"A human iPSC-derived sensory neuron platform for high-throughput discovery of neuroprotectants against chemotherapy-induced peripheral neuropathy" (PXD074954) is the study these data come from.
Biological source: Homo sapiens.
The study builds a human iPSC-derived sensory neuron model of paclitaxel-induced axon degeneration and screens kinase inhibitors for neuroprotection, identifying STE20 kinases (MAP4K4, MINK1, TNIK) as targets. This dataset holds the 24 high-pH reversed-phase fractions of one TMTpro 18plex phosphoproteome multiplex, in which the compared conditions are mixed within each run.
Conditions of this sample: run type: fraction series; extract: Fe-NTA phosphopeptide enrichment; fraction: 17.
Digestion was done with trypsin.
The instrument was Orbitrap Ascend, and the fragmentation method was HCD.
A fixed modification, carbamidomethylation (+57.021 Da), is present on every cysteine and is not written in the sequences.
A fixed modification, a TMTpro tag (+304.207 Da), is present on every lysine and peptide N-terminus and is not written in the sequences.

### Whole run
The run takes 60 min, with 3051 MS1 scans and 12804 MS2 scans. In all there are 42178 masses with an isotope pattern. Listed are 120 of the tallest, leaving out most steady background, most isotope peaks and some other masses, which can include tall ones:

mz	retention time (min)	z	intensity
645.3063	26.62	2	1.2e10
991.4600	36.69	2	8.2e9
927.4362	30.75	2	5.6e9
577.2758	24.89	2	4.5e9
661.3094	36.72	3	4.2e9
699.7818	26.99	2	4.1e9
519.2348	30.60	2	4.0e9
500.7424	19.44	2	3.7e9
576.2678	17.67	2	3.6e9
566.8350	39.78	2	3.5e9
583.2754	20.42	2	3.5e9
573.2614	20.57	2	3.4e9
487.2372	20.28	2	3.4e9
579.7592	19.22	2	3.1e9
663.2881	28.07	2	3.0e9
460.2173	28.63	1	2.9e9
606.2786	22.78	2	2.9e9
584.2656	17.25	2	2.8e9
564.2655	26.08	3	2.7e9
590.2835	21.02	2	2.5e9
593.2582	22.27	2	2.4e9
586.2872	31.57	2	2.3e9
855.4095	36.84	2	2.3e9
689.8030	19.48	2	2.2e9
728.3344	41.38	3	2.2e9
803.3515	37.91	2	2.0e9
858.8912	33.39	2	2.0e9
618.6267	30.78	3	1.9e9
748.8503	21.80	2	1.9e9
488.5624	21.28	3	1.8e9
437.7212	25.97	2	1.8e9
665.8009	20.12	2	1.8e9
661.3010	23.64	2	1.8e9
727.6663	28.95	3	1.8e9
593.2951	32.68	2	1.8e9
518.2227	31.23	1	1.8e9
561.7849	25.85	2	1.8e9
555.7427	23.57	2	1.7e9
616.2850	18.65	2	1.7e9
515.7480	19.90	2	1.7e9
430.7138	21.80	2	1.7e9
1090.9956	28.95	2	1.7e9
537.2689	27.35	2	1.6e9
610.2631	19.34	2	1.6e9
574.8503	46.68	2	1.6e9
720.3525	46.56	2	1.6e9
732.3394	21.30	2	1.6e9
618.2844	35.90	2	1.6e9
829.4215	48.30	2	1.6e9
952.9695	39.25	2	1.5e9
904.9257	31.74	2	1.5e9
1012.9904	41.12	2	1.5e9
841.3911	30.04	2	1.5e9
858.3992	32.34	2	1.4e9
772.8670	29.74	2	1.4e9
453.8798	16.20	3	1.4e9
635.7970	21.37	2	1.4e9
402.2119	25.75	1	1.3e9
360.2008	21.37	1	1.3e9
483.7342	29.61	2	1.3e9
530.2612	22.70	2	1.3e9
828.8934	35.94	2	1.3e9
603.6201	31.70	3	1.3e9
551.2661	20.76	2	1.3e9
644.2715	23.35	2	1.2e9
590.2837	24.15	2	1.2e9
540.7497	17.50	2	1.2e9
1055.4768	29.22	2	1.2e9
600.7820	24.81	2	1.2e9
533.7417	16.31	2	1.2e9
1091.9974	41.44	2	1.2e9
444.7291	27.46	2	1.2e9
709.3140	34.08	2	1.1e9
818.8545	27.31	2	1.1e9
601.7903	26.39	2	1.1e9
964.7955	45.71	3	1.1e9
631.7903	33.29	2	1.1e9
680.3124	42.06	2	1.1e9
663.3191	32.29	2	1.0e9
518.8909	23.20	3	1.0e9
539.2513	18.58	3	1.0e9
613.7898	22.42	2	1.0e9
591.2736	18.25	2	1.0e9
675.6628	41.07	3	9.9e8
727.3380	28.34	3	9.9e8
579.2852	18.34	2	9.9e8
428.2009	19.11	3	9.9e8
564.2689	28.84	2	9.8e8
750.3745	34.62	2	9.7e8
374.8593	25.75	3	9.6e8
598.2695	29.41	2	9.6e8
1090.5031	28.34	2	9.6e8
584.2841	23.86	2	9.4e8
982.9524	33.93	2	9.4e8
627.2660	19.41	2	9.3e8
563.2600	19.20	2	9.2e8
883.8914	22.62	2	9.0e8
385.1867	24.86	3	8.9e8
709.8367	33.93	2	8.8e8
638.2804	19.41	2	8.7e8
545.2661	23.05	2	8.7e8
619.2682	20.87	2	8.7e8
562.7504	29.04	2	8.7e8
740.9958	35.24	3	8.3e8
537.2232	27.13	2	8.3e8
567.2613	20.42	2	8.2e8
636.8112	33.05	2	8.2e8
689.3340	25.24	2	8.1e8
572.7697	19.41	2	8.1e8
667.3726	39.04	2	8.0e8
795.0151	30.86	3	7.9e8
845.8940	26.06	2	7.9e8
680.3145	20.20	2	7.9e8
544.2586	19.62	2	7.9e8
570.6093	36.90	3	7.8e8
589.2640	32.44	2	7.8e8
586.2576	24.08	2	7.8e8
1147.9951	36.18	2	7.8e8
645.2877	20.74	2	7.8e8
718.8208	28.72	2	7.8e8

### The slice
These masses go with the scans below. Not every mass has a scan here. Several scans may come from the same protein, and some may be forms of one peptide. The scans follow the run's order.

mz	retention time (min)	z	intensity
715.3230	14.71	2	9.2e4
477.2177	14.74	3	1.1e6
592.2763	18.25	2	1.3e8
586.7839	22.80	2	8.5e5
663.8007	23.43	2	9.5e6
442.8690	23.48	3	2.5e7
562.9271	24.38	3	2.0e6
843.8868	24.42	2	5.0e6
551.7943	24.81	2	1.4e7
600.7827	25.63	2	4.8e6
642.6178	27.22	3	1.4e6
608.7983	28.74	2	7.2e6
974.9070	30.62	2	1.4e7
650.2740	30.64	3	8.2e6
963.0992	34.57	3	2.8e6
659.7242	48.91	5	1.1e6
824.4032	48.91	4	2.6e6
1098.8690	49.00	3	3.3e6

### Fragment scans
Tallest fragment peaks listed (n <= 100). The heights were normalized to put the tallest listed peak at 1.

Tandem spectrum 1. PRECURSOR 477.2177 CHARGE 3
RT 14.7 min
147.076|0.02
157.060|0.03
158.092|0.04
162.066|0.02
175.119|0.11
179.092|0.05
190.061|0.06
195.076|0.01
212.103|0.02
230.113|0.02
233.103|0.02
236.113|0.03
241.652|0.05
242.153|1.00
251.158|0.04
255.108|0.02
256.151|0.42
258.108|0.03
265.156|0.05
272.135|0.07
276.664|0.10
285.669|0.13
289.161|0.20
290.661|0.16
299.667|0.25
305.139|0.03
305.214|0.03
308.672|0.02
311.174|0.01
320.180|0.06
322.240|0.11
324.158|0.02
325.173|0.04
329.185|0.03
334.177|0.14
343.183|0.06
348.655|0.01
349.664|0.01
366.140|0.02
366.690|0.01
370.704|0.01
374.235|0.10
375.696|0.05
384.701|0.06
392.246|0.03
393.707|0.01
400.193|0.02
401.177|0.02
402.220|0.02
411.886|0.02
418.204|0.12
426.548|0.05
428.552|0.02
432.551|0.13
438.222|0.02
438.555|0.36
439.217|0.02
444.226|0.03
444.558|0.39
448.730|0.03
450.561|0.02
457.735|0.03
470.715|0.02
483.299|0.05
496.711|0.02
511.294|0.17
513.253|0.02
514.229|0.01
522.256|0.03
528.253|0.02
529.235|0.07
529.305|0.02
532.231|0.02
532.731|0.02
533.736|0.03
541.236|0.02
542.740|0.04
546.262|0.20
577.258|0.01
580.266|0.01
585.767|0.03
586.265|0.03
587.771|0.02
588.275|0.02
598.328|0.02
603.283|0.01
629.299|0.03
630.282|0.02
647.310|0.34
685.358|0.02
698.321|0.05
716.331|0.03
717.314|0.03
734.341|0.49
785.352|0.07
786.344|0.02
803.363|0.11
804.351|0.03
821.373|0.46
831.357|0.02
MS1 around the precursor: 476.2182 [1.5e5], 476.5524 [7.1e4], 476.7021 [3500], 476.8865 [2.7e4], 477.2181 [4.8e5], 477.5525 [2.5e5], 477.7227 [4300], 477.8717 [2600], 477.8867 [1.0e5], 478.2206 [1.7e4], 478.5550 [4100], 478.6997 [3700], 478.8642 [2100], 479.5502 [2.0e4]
Best candidate: S[Phospho]HSSTQENR (prob. 0.95)
Source protein: Dual specificity protein kinase CLK4 (CLK4, Q9HAZ1)
Marked peaks:
mz,ion
734.341,y6
821.373,y7
256.151,b2-H3PO4^2
444.558,precursor-H3PO4^3
647.310,y5
299.667,b3-H3PO4^2
289.161,y2
546.262,y4
511.294,b2-H3PO4
418.204,y3
175.119,y1
803.363,y7-H2O
272.135,y2-NH3
529.235,y4-NH3
343.183,b4-H3PO4^2
158.092,y1-NH3
305.139,b2^2
804.351,y7-NH3
716.331,y6-H2O
717.314,y6-NH3
457.735,b6-H3PO4^2
305.214,cleaved tag
522.256,b7-H3PO4^2
258.108,int. QE
629.299,y5-H2O
630.282,y5-NH3
470.715,y8-H2O^2
324.158,y5^2
212.103,int. TQ-H2O
598.328,b3-H3PO4
528.253,y4-H2O
400.193,y3-H2O
685.358,b4-H3PO4
401.177,y3-NH3
230.113,int. TQ
348.655,b3^2
393.707,b5-H3PO4^2

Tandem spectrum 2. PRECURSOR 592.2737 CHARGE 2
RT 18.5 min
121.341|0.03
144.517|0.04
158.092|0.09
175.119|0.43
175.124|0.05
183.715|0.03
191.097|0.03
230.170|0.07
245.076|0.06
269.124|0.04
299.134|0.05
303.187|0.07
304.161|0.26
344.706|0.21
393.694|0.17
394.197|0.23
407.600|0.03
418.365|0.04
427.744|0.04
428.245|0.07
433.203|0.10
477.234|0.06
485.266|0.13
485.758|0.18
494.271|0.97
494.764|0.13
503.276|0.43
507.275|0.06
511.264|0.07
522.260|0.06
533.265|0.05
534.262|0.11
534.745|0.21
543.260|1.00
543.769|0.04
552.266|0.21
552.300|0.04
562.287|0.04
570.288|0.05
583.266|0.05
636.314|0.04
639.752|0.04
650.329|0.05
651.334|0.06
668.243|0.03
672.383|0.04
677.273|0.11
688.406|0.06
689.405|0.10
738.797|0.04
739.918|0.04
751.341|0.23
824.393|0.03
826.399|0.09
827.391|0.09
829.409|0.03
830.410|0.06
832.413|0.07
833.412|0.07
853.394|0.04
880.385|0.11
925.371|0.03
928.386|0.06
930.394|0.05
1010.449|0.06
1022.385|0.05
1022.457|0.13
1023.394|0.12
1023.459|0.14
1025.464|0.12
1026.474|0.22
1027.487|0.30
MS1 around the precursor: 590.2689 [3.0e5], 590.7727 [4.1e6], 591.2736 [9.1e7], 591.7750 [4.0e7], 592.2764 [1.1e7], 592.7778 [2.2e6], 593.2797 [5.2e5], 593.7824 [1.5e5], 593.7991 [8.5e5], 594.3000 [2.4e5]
Best candidate: SDEDEER (prob. 0.95)
Source protein: Peptidyl-prolyl cis-trans isomerase FKBP10 (FKBP10, Q96AY3)
Marked peaks:
mz,ion
175.119,y1
304.161,y2
751.341,b4
880.385,b5
677.273,y5
433.203,y3
158.092,y1-NH3
507.275,b2
583.266,precursor-H2O^2
636.314,b3

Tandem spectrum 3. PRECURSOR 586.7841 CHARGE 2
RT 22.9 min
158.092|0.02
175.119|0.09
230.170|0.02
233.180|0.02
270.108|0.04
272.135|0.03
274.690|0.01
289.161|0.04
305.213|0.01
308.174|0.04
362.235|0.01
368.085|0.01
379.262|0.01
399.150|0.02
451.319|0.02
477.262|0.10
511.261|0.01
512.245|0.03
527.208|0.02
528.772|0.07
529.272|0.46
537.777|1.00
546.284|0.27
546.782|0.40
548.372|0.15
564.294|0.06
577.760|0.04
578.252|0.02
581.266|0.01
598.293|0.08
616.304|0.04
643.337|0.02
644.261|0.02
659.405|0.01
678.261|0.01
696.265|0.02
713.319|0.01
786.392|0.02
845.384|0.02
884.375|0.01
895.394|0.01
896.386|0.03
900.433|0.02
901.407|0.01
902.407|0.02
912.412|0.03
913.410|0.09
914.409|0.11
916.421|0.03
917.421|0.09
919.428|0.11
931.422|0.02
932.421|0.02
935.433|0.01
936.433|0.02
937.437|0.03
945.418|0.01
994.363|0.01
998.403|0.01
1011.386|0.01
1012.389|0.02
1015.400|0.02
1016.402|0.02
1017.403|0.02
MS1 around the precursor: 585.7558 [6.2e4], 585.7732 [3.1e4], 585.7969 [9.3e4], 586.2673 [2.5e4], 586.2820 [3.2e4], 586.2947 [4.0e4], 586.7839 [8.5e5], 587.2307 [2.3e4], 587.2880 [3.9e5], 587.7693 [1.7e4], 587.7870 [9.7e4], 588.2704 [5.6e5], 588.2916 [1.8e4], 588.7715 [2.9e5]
Best candidate: unidentified

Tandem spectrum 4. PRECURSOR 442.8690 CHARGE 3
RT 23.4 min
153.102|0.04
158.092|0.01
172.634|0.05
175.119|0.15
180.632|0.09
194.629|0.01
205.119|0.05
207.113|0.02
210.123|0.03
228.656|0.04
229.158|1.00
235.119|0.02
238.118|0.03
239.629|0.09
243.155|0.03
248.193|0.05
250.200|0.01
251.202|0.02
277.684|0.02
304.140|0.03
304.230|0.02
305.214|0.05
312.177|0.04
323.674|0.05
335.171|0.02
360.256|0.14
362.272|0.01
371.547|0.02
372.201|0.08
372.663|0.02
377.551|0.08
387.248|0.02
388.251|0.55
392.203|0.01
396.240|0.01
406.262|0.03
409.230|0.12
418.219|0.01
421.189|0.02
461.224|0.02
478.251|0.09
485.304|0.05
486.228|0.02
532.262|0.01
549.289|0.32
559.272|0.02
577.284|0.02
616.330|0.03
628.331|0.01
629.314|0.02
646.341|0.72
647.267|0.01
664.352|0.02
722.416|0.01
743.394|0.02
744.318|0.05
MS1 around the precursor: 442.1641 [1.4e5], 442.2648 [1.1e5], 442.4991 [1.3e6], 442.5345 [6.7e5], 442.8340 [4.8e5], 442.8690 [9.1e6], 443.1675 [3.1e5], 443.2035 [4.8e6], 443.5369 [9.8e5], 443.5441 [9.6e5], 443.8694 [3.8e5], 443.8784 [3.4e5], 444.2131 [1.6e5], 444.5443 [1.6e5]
Best candidate: T[Phospho]PPAS[Phospho]PHR (prob. 0.99)
Source protein: Sickle tail protein homolog (KIAA1217, Q5T5P2)
Marked peaks:
mz,ion
646.341,y6-H3PO4
549.289,y5-H3PO4
175.119,y1
409.230,y3
478.251,y4-H3PO4
239.629,y4-H3PO4^2
372.201,y7-H3PO4^2
323.674,y6-H3PO4^2
205.119,y3^2
305.214,cleaved tag
744.318,y6
485.304,b2-H3PO4
312.177,y2
421.189,y7^2
486.228,b1
372.663,y6^2
743.394,y7-H3PO4
235.119,int. PH
647.267,y5
158.092,y1-NH3
392.203,y3-NH3

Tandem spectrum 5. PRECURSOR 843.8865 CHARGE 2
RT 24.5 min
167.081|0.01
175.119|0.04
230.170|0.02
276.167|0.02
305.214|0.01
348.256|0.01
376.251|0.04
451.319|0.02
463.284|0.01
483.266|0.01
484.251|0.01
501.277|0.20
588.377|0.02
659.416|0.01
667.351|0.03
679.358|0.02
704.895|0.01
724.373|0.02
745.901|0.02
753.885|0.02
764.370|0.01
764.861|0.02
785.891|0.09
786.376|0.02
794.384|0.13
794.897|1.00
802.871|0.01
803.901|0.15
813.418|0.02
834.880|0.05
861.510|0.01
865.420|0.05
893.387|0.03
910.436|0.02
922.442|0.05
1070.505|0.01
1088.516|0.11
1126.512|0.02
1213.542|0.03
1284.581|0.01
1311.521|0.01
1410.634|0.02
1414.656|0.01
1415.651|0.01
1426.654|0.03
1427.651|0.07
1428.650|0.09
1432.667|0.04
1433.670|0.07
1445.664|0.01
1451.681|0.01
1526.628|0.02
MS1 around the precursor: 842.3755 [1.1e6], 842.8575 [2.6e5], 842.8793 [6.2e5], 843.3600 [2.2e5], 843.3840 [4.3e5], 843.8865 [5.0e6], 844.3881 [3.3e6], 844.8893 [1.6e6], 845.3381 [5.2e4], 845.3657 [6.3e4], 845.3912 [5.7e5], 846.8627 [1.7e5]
Best candidate: ASSEDAGPS[Phospho]PQTR (prob. 0.99)
Source protein: Sickle tail protein homolog (KIAA1217, Q5T5P2)
Marked peaks:
mz,ion
794.897,precursor-H3PO4^2
501.277,y4
794.384,b5
1088.516,b9-H3PO4
922.442,b7
865.420,b6
834.880,precursor-H2O^2
175.119,y1
376.251,b1
1213.542,y12-H3PO4
893.387,y8
667.351,y6-H3PO4
679.358,b4
724.373,y7-H3PO4
276.167,y2
910.436,y9-H3PO4
1126.512,y11-H3PO4
463.284,b2
483.266,y4-H2O
484.251,y4-NH3
348.256,a1
305.214,cleaved tag
1311.521,y12

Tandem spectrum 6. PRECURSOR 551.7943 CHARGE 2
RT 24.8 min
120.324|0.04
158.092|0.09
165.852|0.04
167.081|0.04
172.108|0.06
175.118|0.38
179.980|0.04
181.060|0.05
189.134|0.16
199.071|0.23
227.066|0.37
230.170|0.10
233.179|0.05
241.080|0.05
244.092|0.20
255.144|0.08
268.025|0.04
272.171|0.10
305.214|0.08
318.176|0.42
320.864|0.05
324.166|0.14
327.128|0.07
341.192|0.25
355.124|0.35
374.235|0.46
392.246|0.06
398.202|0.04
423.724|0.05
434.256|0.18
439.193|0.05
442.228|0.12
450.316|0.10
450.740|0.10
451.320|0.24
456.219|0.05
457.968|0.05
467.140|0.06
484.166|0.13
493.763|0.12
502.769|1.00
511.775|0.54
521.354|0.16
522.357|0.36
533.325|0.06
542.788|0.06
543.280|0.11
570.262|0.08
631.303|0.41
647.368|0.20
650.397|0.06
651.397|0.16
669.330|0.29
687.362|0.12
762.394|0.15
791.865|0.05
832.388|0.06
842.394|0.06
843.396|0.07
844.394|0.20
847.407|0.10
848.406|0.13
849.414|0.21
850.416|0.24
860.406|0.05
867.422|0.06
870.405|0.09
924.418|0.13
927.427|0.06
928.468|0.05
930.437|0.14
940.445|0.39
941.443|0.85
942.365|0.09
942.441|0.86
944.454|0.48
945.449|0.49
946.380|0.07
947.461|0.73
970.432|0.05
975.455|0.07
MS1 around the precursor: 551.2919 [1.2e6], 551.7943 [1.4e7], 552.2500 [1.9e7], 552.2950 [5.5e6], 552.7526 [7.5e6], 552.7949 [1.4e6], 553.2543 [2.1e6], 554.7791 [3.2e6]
Best candidate: EVNDS[Dehydrated]PR (prob. 0.90)
Source protein: Zinc finger protein 532 (ZNF532, Q9HCE3)
Marked peaks:
mz,ion
175.118,y1
669.330,y6
341.192,y3
647.368,b3
434.256,b1
762.394,b4
324.166,y3-NH3
543.280,precursor-NH3^2
272.171,y2
158.092,y1-NH3
255.144,y2-NH3
305.214,cleaved tag
570.262,y5
533.325,b2
542.788,precursor-H2O^2
456.219,y4
928.468,b6
439.193,y4-NH3

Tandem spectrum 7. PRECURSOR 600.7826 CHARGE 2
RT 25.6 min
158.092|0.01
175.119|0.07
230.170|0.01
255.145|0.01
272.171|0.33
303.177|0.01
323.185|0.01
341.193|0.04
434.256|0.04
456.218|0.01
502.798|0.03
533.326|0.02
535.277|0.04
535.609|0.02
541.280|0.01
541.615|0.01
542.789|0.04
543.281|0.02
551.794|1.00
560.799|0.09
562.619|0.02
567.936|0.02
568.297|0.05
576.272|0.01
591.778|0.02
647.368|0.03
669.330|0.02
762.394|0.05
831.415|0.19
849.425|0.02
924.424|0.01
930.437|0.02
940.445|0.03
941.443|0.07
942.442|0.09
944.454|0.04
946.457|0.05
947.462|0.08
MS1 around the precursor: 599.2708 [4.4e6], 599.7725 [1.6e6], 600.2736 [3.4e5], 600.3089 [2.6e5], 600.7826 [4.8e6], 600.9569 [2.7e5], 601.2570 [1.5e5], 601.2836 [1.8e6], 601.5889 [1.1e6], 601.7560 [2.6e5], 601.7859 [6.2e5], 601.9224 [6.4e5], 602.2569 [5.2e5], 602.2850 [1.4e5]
Relative to scan 6, this peptide measures about 97.98 Da heavier. Recurring here: scan 6's b1, b2, b3, b4, y1 and y2.
Best candidate: EVNDS[Phospho]PR (prob. 0.99)
Source protein: Zinc finger protein 532 (ZNF532, Q9HCE3)
Marked peaks:
mz,ion
551.794,precursor-H3PO4^2
272.171,y2
831.415,b5-H3PO4
175.119,y1
762.394,b4
434.256,b1
341.193,y3-H3PO4
647.368,b3
533.326,b2
669.330,y6-H3PO4
591.778,precursor-H2O^2
255.145,y2-NH3
456.218,y4-H3PO4
158.092,y1-NH3

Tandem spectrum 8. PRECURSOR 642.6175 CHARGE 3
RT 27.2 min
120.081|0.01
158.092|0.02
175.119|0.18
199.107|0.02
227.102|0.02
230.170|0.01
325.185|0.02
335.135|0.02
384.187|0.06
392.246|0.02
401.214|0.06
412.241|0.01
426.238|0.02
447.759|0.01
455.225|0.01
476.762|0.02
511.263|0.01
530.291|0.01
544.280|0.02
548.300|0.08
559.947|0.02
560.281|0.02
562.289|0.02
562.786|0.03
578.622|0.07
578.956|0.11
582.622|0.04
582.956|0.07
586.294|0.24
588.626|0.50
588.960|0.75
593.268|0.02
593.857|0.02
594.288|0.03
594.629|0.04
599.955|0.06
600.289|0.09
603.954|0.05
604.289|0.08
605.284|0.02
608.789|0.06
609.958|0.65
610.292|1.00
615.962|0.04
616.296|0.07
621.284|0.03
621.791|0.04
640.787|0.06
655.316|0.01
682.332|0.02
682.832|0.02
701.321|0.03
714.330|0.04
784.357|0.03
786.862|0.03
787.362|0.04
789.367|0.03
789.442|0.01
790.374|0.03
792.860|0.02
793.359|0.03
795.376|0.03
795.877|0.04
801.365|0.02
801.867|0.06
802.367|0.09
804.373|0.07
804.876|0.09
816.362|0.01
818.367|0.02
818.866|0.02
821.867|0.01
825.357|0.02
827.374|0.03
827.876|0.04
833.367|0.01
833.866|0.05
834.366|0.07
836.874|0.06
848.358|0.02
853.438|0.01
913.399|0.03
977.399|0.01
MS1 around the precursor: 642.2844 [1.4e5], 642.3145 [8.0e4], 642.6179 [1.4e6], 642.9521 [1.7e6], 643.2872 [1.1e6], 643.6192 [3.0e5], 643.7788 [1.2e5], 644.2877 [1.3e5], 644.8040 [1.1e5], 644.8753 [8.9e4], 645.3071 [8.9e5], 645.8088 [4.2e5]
Best candidate: SSS[Phospho]FREM[Oxidation]DGQPER (prob. 0.50) / SS[Phospho]SFREM[Oxidation]DGQPER (prob. 0.40) / S[Phospho]SSFREM[Oxidation]DGQPER (prob. 0.10)
Source protein: Tyrosine-protein kinase ABL1 (ABL1, P00519)
Marked peaks (first sequence):
mz,ion
610.292,precursor-H3PO4^3 M+1
609.958,precursor-H3PO4^3
586.294,y5
175.119,y1
548.300,b3-H3PO4
608.789,y10-CH4SO^2
384.187,y3-NH3
401.214,y3
640.787,y10^2
621.791,b8-H3PO4^2
827.876,b12-H3PO4^2 M+1
714.330,b10-H3PO4^2
913.399,y8-CH4SO
701.321,y6
827.374,b12-H3PO4^2
784.357,y7-CH4SO
621.284,precursor-CH4SO^3
392.246,b1
158.092,y1-NH3
426.238,b5-H3PO4^2
848.358,y7
120.081,immonium F
977.399,y8
511.263,y4-H2O

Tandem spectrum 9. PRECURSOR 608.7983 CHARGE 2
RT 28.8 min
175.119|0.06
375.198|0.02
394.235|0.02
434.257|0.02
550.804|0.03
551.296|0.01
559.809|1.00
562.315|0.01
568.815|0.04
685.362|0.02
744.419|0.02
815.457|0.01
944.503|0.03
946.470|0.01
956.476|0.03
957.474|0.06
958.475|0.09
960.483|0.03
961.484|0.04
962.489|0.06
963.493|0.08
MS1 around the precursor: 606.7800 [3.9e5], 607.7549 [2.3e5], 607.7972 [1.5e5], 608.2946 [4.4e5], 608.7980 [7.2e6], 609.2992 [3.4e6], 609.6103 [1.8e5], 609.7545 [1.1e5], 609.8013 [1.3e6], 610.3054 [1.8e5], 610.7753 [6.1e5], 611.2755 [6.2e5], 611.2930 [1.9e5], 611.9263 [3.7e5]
Best candidate: EQLS[Phospho]AER (prob. 0.99)
Source protein: Beta-taxilin (TXLNB, Q8N3L3) (or a close relative)
Marked peaks:
mz,ion
559.809,precursor-H3PO4^2
175.119,y1
944.503,b6-H3PO4
434.257,b1
685.362,y6-H3PO4
375.198,y3
744.419,b4-H3PO4
562.315,b2
815.457,b5-H3PO4

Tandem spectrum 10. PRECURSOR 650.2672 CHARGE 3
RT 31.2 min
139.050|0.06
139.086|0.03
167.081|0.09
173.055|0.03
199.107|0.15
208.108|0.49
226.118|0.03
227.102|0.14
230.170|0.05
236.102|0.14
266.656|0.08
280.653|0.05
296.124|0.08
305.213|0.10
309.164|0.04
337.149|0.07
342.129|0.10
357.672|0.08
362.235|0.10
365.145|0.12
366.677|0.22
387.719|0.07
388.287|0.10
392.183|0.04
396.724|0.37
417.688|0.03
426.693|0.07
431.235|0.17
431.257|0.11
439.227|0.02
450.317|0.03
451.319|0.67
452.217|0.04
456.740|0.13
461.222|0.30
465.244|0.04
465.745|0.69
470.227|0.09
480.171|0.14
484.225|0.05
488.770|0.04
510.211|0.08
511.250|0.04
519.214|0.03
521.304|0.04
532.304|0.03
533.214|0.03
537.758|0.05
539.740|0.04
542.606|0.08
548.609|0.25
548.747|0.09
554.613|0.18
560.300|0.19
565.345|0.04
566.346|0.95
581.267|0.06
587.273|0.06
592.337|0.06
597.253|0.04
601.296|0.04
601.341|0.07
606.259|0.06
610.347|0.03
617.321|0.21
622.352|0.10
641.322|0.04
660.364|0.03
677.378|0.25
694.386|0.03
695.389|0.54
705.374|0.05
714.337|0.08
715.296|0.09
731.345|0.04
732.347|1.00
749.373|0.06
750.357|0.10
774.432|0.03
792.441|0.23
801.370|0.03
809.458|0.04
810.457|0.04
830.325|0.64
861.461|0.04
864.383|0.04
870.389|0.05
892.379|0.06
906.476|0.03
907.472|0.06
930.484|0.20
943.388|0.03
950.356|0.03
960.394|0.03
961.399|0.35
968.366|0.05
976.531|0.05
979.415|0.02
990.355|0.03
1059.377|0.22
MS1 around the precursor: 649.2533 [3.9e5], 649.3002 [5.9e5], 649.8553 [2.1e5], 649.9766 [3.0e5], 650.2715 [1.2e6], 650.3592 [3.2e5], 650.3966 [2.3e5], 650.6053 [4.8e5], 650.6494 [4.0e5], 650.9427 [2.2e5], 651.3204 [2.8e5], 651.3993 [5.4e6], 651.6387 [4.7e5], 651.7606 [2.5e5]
Best candidate: GS[Phospho]EGDCS[Phospho]PEDK (prob. 0.99)
Source protein: G patch domain-containing protein 8 (GPATCH8, Q9UKJ3)
Marked peaks:
mz,ion
732.347,b5-H3PO4
566.346,y2
451.319,y1
830.325,b5
695.389,y3
396.724,y4^2
677.378,y3-H2O
792.441,y4
1059.377,b7-H3PO4
617.321,b4-H3PO4
560.300,b3-H3PO4
431.235,y5-H3PO4^2
199.107,int. PE-CO
227.102,int. PE
431.257,b2-H3PO4
305.213,cleaved tag
362.235,b1
342.129,int. PED
715.296,b4
387.719,y4-H2O^2
892.379,b6-H3PO4
861.461,y5-H3PO4
511.250,y6-H3PO4^2
173.055,int. GD
774.432,y4-H2O
990.355,b6

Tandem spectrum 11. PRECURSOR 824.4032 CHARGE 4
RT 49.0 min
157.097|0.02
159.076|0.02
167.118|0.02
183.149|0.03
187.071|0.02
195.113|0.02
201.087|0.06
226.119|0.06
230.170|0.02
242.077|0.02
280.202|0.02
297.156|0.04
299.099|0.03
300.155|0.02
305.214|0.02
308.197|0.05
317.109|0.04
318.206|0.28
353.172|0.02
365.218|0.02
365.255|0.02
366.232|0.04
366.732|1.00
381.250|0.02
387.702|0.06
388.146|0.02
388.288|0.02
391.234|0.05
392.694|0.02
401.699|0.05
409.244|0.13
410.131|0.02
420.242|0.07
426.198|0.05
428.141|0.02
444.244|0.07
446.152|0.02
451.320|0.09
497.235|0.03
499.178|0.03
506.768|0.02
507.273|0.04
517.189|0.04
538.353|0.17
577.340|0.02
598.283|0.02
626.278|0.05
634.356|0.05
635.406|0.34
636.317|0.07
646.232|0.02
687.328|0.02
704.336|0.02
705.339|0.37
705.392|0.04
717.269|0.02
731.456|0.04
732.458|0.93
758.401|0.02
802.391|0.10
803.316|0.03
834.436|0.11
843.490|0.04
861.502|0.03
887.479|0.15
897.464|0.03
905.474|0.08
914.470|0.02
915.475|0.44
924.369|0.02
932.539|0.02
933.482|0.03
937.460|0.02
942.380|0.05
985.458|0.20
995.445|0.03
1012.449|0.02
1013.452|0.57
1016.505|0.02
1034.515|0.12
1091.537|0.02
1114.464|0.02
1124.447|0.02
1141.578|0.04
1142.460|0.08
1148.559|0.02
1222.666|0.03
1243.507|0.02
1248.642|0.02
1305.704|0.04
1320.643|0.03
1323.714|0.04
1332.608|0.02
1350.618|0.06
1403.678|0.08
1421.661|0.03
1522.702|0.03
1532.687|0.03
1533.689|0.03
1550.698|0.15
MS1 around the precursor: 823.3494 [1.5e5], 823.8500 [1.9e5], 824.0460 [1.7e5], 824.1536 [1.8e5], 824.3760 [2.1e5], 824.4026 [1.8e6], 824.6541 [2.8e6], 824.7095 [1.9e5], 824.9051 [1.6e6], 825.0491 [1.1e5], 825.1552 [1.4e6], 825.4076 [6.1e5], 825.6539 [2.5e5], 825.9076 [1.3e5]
Best candidate: DSES[Phospho]PLPPLTPQAEAEGGSDAEPPSK (prob. 0.99)
Source protein: Beta-taxilin (TXLNB, Q8N3L3)
Marked peaks:
mz,ion
366.732,y4^2
732.458,y4
1013.452,b6
915.475,b6-H3PO4
705.339,b4-H3PO4
635.406,y3
318.206,y3^2
985.458,a6
538.353,y2
409.244,int. PPLT
802.391,b5-H3PO4
451.320,y1
1403.678,b10-H2O
420.242,b1
636.317,b3
226.119,int. PQ
201.087,int. AE
426.198,int. PQAE
308.197,int. PLP
626.278,int. PQAEAE
634.356,int. PPLTPQ
297.156,int. PQA
317.109,int. GGSD
843.490,y5-H2O
1323.714,b10-H3PO4
1141.578,y20^2
507.273,b2
1222.666,b9-H3PO4
861.502,y5
497.235,int. PQAEA
995.445,b6-H2O
1320.643,b9
803.316,b4
932.539,y6
937.460,y16^2
195.113,int. PP
159.076,int. EG-CO
305.214,cleaved tag
187.071,int. EG
167.118,int. PP-CO
1248.642,y10

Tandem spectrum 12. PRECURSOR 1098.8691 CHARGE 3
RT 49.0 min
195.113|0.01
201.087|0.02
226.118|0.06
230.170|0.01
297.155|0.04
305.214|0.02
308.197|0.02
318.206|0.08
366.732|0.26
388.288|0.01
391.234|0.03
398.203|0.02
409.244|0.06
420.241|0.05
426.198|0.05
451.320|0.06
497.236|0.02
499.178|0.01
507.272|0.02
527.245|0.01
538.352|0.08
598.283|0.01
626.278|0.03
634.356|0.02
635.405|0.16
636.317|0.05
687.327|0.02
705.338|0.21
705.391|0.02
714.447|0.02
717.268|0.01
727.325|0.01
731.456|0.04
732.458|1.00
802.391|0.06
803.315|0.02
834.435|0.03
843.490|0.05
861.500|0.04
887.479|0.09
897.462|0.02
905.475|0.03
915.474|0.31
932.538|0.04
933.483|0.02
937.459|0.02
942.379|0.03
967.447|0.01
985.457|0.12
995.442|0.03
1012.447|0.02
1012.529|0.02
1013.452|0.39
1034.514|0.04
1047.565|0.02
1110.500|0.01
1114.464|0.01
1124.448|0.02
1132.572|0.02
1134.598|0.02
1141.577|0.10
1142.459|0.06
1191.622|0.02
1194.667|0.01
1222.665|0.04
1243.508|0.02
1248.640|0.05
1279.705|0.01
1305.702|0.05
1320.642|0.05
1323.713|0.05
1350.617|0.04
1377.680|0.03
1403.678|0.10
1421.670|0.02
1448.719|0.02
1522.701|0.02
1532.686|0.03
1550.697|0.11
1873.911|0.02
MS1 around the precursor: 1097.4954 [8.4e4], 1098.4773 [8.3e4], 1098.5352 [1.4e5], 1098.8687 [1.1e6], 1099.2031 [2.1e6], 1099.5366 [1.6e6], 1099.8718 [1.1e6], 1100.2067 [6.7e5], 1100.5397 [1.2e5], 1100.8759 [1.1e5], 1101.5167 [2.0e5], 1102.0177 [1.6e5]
Same neutral mass as scan 11, in a different charge state and at about the same time. Recurring here: scan 11's y3^2, y4, y4^2, y5, y6, y10, y16^2 and y20^2.
Best candidate: DSES[Phospho]PLPPLTPQAEAEGGSDAEPPSK (prob. 0.99)
Source protein: Beta-taxilin (TXLNB, Q8N3L3)
Marked peaks:
mz,ion
732.458,y4
1013.452,b6
915.474,b6-H3PO4
366.732,y4^2
705.338,b4-H3PO4
635.405,y3
985.457,a6
1403.678,b10-H2O
1141.577,y20^2
538.352,y2
318.206,y3^2
226.118,int. PQ
409.244,int. PPLT
802.391,b5-H3PO4
451.320,y1
420.241,b1
1323.713,b10-H3PO4
843.490,y5-H2O
1248.640,y10
636.317,b3
1320.642,b9
426.198,int. PQAE
932.538,y6
1222.665,b9-H3PO4
861.500,y5
297.155,int. PQA
626.278,int. PQAEAE
1377.680,y11
995.442,b6-H2O
497.236,int. PQAEA
937.459,y16^2
1047.565,y7
308.197,int. PLP
1012.529,b7-H3PO4
1132.572,y20-H2O^2
634.356,int. PPLTPQ
1134.598,y8
1448.719,y12
507.272,b2
1873.911,y16
201.087,int. AE
1191.622,y9
305.214,cleaved tag
398.203,int. TPQA
803.315,b4
714.447,y4-H2O
1110.500,b7
195.113,int. PP

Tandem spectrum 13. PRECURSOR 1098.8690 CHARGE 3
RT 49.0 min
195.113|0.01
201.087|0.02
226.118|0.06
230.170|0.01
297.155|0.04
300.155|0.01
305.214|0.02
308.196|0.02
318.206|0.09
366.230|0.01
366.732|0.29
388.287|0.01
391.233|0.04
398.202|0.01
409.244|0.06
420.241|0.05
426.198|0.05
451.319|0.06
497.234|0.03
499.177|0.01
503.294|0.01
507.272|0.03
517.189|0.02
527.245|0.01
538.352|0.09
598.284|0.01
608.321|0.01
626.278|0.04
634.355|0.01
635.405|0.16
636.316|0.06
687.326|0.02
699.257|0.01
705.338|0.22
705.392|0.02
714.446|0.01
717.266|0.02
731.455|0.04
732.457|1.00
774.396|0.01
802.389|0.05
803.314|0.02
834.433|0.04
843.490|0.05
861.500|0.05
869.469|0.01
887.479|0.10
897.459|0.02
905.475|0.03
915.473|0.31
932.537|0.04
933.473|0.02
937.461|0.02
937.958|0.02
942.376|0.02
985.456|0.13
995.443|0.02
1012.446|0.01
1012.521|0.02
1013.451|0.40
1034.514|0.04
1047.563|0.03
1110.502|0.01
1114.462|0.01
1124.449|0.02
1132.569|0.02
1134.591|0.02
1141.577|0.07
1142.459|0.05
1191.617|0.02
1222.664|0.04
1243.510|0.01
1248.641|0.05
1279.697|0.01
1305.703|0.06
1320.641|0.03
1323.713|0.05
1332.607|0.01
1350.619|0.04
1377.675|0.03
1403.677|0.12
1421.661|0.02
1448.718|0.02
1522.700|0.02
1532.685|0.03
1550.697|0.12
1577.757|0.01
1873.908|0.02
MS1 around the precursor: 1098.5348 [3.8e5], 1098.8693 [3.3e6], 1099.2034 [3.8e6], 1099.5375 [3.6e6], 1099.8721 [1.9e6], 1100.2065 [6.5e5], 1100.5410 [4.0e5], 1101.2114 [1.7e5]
Same precursor as scan 12 and at about the same time. Shared peaks include that scan's y8, y9, y10, y11, y12, y16, y16^2 and y20^2.
Best candidate: DSES[Phospho]PLPPLTPQAEAEGGSDAEPPSK (prob. 0.99)
Source protein: Beta-taxilin (TXLNB, Q8N3L3)
Marked peaks:
mz,ion
732.457,y4
1013.451,b6
915.473,b6-H3PO4
366.732,y4^2
705.338,b4-H3PO4
635.405,y3
985.456,a6
1403.677,b10-H2O
538.352,y2
318.206,y3^2
1141.577,y20^2
451.319,y1
409.244,int. PPLT
636.316,b3
226.118,int. PQ
861.500,y5
420.241,b1
1248.641,y10
843.490,y5-H2O
1323.713,b10-H3PO4
802.389,b5-H3PO4
426.198,int. PQAE
932.537,y6
297.155,int. PQA
626.278,int. PQAEAE
1222.664,b9-H3PO4
497.234,int. PQAEA
1320.641,b9
1047.563,y7
1377.675,y11
507.272,b2
995.443,b6-H2O
308.196,int. PLP
937.958,y16^2 M+1
1448.718,y12
1134.591,y8
1191.617,y9
1132.569,y20-H2O^2
937.461,y16^2
1873.908,y16
1012.521,b7-H3PO4
201.087,int. AE
803.314,b4
305.214,cleaved tag
1110.502,b7
634.355,int. PPLTPQ
714.446,y4-H2O
195.113,int. PP
1577.757,y13
398.202,int. TPQA
608.321,a3

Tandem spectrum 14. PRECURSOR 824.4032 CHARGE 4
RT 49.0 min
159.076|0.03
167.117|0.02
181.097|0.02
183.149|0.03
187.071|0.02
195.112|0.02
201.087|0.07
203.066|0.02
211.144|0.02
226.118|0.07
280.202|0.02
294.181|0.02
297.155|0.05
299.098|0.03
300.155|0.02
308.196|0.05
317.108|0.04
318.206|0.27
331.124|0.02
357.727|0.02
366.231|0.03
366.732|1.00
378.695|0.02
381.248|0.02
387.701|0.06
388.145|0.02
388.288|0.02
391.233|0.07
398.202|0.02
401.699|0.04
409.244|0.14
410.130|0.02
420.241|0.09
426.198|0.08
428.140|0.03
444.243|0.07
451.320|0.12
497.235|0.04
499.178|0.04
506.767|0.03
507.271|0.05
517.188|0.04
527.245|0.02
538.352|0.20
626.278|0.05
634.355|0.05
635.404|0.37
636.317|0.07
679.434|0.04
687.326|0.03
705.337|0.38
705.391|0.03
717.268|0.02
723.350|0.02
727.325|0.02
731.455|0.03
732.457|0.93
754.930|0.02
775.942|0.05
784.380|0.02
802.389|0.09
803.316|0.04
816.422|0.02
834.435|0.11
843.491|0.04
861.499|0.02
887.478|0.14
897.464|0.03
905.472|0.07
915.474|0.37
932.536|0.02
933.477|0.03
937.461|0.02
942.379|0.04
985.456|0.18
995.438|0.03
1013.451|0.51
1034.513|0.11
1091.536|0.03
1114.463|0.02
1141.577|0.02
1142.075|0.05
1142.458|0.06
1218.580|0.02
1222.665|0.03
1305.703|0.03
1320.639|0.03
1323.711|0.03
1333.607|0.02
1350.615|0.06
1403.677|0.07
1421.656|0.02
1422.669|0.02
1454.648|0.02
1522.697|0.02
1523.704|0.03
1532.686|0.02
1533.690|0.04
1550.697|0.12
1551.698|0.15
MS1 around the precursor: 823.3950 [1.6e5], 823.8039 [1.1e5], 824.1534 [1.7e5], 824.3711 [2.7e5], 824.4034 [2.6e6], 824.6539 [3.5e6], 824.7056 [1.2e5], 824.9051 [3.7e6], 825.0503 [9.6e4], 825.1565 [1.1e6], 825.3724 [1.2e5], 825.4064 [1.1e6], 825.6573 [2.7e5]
The same precursor as scan 11 and at about the same time. The peaks in common include that scan's y3, y3^2, y4, y4^2, y5, y6, y16^2 and y20^2.
Best candidate: DSES[Phospho]PLPPLTPQAEAEGGSDAEPPSK (prob. 0.99)
Source protein: Beta-taxilin (TXLNB, Q8N3L3)
Marked peaks:
mz,ion
366.732,y4^2
732.457,y4
1013.451,b6
705.337,b4-H3PO4
635.404,y3
915.474,b6-H3PO4
318.206,y3^2
538.352,y2
985.456,a6
409.244,int. PPLT
451.320,y1
420.241,b1
802.389,b5-H3PO4
426.198,int. PQAE
201.087,int. AE
636.317,b3
1403.677,b10-H2O
226.118,int. PQ
1142.075,y20^2 M+1
507.271,b2
308.196,int. PLP
626.278,int. PQAEAE
297.155,int. PQA
634.355,int. PPLTPQ
843.491,y5-H2O
803.316,b4
497.235,int. PQAEA
317.108,int. GGSD
1323.711,b10-H3PO4
183.149,int. PL-CO
1320.639,b9
1222.665,b9-H3PO4
159.076,int. EG-CO
995.438,b6-H2O
861.499,y5
187.071,int. EG
932.536,y6
195.112,int. PP
167.117,int. PP-CO
357.727,y4-H2O^2
331.124,int. EGGS
1141.577,y20^2
937.461,y16^2
398.202,int. TPQA
203.066,int. SD
211.144,int. PL

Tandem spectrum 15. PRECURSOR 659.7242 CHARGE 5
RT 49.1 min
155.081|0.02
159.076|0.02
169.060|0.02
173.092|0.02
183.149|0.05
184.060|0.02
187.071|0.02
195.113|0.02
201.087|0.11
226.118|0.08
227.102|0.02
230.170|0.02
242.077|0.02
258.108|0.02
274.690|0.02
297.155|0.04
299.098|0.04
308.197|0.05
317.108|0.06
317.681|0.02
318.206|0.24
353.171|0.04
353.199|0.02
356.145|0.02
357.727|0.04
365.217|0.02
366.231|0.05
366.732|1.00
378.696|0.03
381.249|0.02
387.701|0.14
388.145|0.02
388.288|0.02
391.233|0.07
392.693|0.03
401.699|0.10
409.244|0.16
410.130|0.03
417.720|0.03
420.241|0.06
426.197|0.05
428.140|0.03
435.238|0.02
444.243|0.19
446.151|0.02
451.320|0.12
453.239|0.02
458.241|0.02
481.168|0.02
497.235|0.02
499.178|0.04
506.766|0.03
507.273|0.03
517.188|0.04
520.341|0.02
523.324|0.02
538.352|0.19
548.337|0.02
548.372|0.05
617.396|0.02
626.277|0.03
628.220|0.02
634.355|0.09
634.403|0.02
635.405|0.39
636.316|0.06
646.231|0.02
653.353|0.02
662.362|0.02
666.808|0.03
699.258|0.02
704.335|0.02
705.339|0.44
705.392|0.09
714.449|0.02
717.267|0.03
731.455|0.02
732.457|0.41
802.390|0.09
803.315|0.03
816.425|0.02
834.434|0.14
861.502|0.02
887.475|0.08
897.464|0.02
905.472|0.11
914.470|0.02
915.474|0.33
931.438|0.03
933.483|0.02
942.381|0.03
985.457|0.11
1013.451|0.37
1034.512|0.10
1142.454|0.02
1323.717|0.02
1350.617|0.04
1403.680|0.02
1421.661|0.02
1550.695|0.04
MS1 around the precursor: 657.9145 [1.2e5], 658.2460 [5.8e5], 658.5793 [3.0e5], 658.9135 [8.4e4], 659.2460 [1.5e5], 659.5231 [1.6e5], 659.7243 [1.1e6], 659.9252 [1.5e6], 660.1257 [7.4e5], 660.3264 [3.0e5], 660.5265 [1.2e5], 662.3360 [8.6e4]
Same neutral mass as scan 13, in a different charge state and at about the same time. The peaks in common include that scan's b6, y1, y2, y3, y3^2, y4, y4^2 and y5.
Best candidate: DSES[Phospho]PLPPLTPQAEAEGGSDAEPPSK (prob. 0.90)
Source protein: Beta-taxilin (TXLNB, Q8N3L3)
Marked peaks:
mz,ion
366.732,y4^2
705.339,b4-H3PO4
732.457,y4
635.405,y3
1013.451,b6
915.474,b6-H3PO4
318.206,y3^2
538.352,y2
409.244,int. PPLT
451.320,y1
201.087,int. AE
985.457,a6
634.355,int. PPLTPQ
802.390,b5-H3PO4
226.118,int. PQ
420.241,b1
636.316,b3
317.108,int. GGSD
426.197,int. PQAE
308.197,int. PLP
357.727,y4-H2O^2
297.155,int. PQA
507.273,b2
803.315,b4
626.277,int. PQAEAE
195.113,int. PP
1403.680,b10-H2O
159.076,int. EG-CO
227.102,int. EP
1323.717,b10-H3PO4
187.071,int. EG
258.108,int. AEG
520.341,y2-H2O
169.060,int. EG-H2O
173.092,int. AE-CO
714.449,y4-H2O
861.502,y5
497.235,int. PQAEA
617.396,y3-H2O

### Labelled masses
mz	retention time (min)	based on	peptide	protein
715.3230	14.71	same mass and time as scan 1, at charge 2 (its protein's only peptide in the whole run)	S[Phospho]HSSTQENR	CLK4 (rests on one peptide)
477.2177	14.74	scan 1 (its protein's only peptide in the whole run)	S[Phospho]HSSTQENR	CLK4 (rests on one peptide)
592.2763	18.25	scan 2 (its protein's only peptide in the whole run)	SDEDEER	FKBP10 (rests on one peptide)
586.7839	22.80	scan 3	unlabelled	-
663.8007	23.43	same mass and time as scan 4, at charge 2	T[Phospho]PPAS[Phospho]PHR	KIAA1217
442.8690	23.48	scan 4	T[Phospho]PPAS[Phospho]PHR	KIAA1217
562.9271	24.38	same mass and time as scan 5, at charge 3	ASSEDAGPS[Phospho]PQTR	KIAA1217
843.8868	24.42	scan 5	ASSEDAGPS[Phospho]PQTR	KIAA1217
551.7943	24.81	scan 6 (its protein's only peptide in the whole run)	EVNDS[Dehydrated]PR	ZNF532 (rests on one peptide)
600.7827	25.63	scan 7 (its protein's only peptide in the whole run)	EVNDS[Phospho]PR	ZNF532 (rests on one peptide)
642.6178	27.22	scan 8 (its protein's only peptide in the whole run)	SSS[Phospho]FREM[Oxidation]DGQPER (site uncertain)	ABL1 (rests on one peptide)
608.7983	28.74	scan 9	EQLS[Phospho]AER	TXLNB (or a close relative)
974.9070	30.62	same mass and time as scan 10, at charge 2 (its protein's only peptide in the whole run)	GS[Phospho]EGDCS[Phospho]PEDK	GPATCH8 (rests on one peptide)
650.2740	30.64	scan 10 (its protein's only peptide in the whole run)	GS[Phospho]EGDCS[Phospho]PEDK	GPATCH8 (rests on one peptide)
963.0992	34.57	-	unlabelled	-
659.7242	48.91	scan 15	DSES[Phospho]PLPPLTPQAEAEGGSDAEPPSK	TXLNB
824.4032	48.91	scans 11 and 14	DSES[Phospho]PLPPLTPQAEAEGGSDAEPPSK	TXLNB
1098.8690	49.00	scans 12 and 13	DSES[Phospho]PLPPLTPQAEAEGGSDAEPPSK	TXLNB

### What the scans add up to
- Scans 4 and 5: 2 peptides of Sickle tail protein homolog (KIAA1217, Q5T5P2). These scans cover residues 470-477 and 1083-1095 of its 1943 residues.
- Scans 9, 11, 12, 13, 14 and 15: 2 peptides of Beta-taxilin (TXLNB, Q8N3L3). These scans cover residues 7-13 and 551-576 of its 684 residues. 1 of the peptides could also come from a close relative.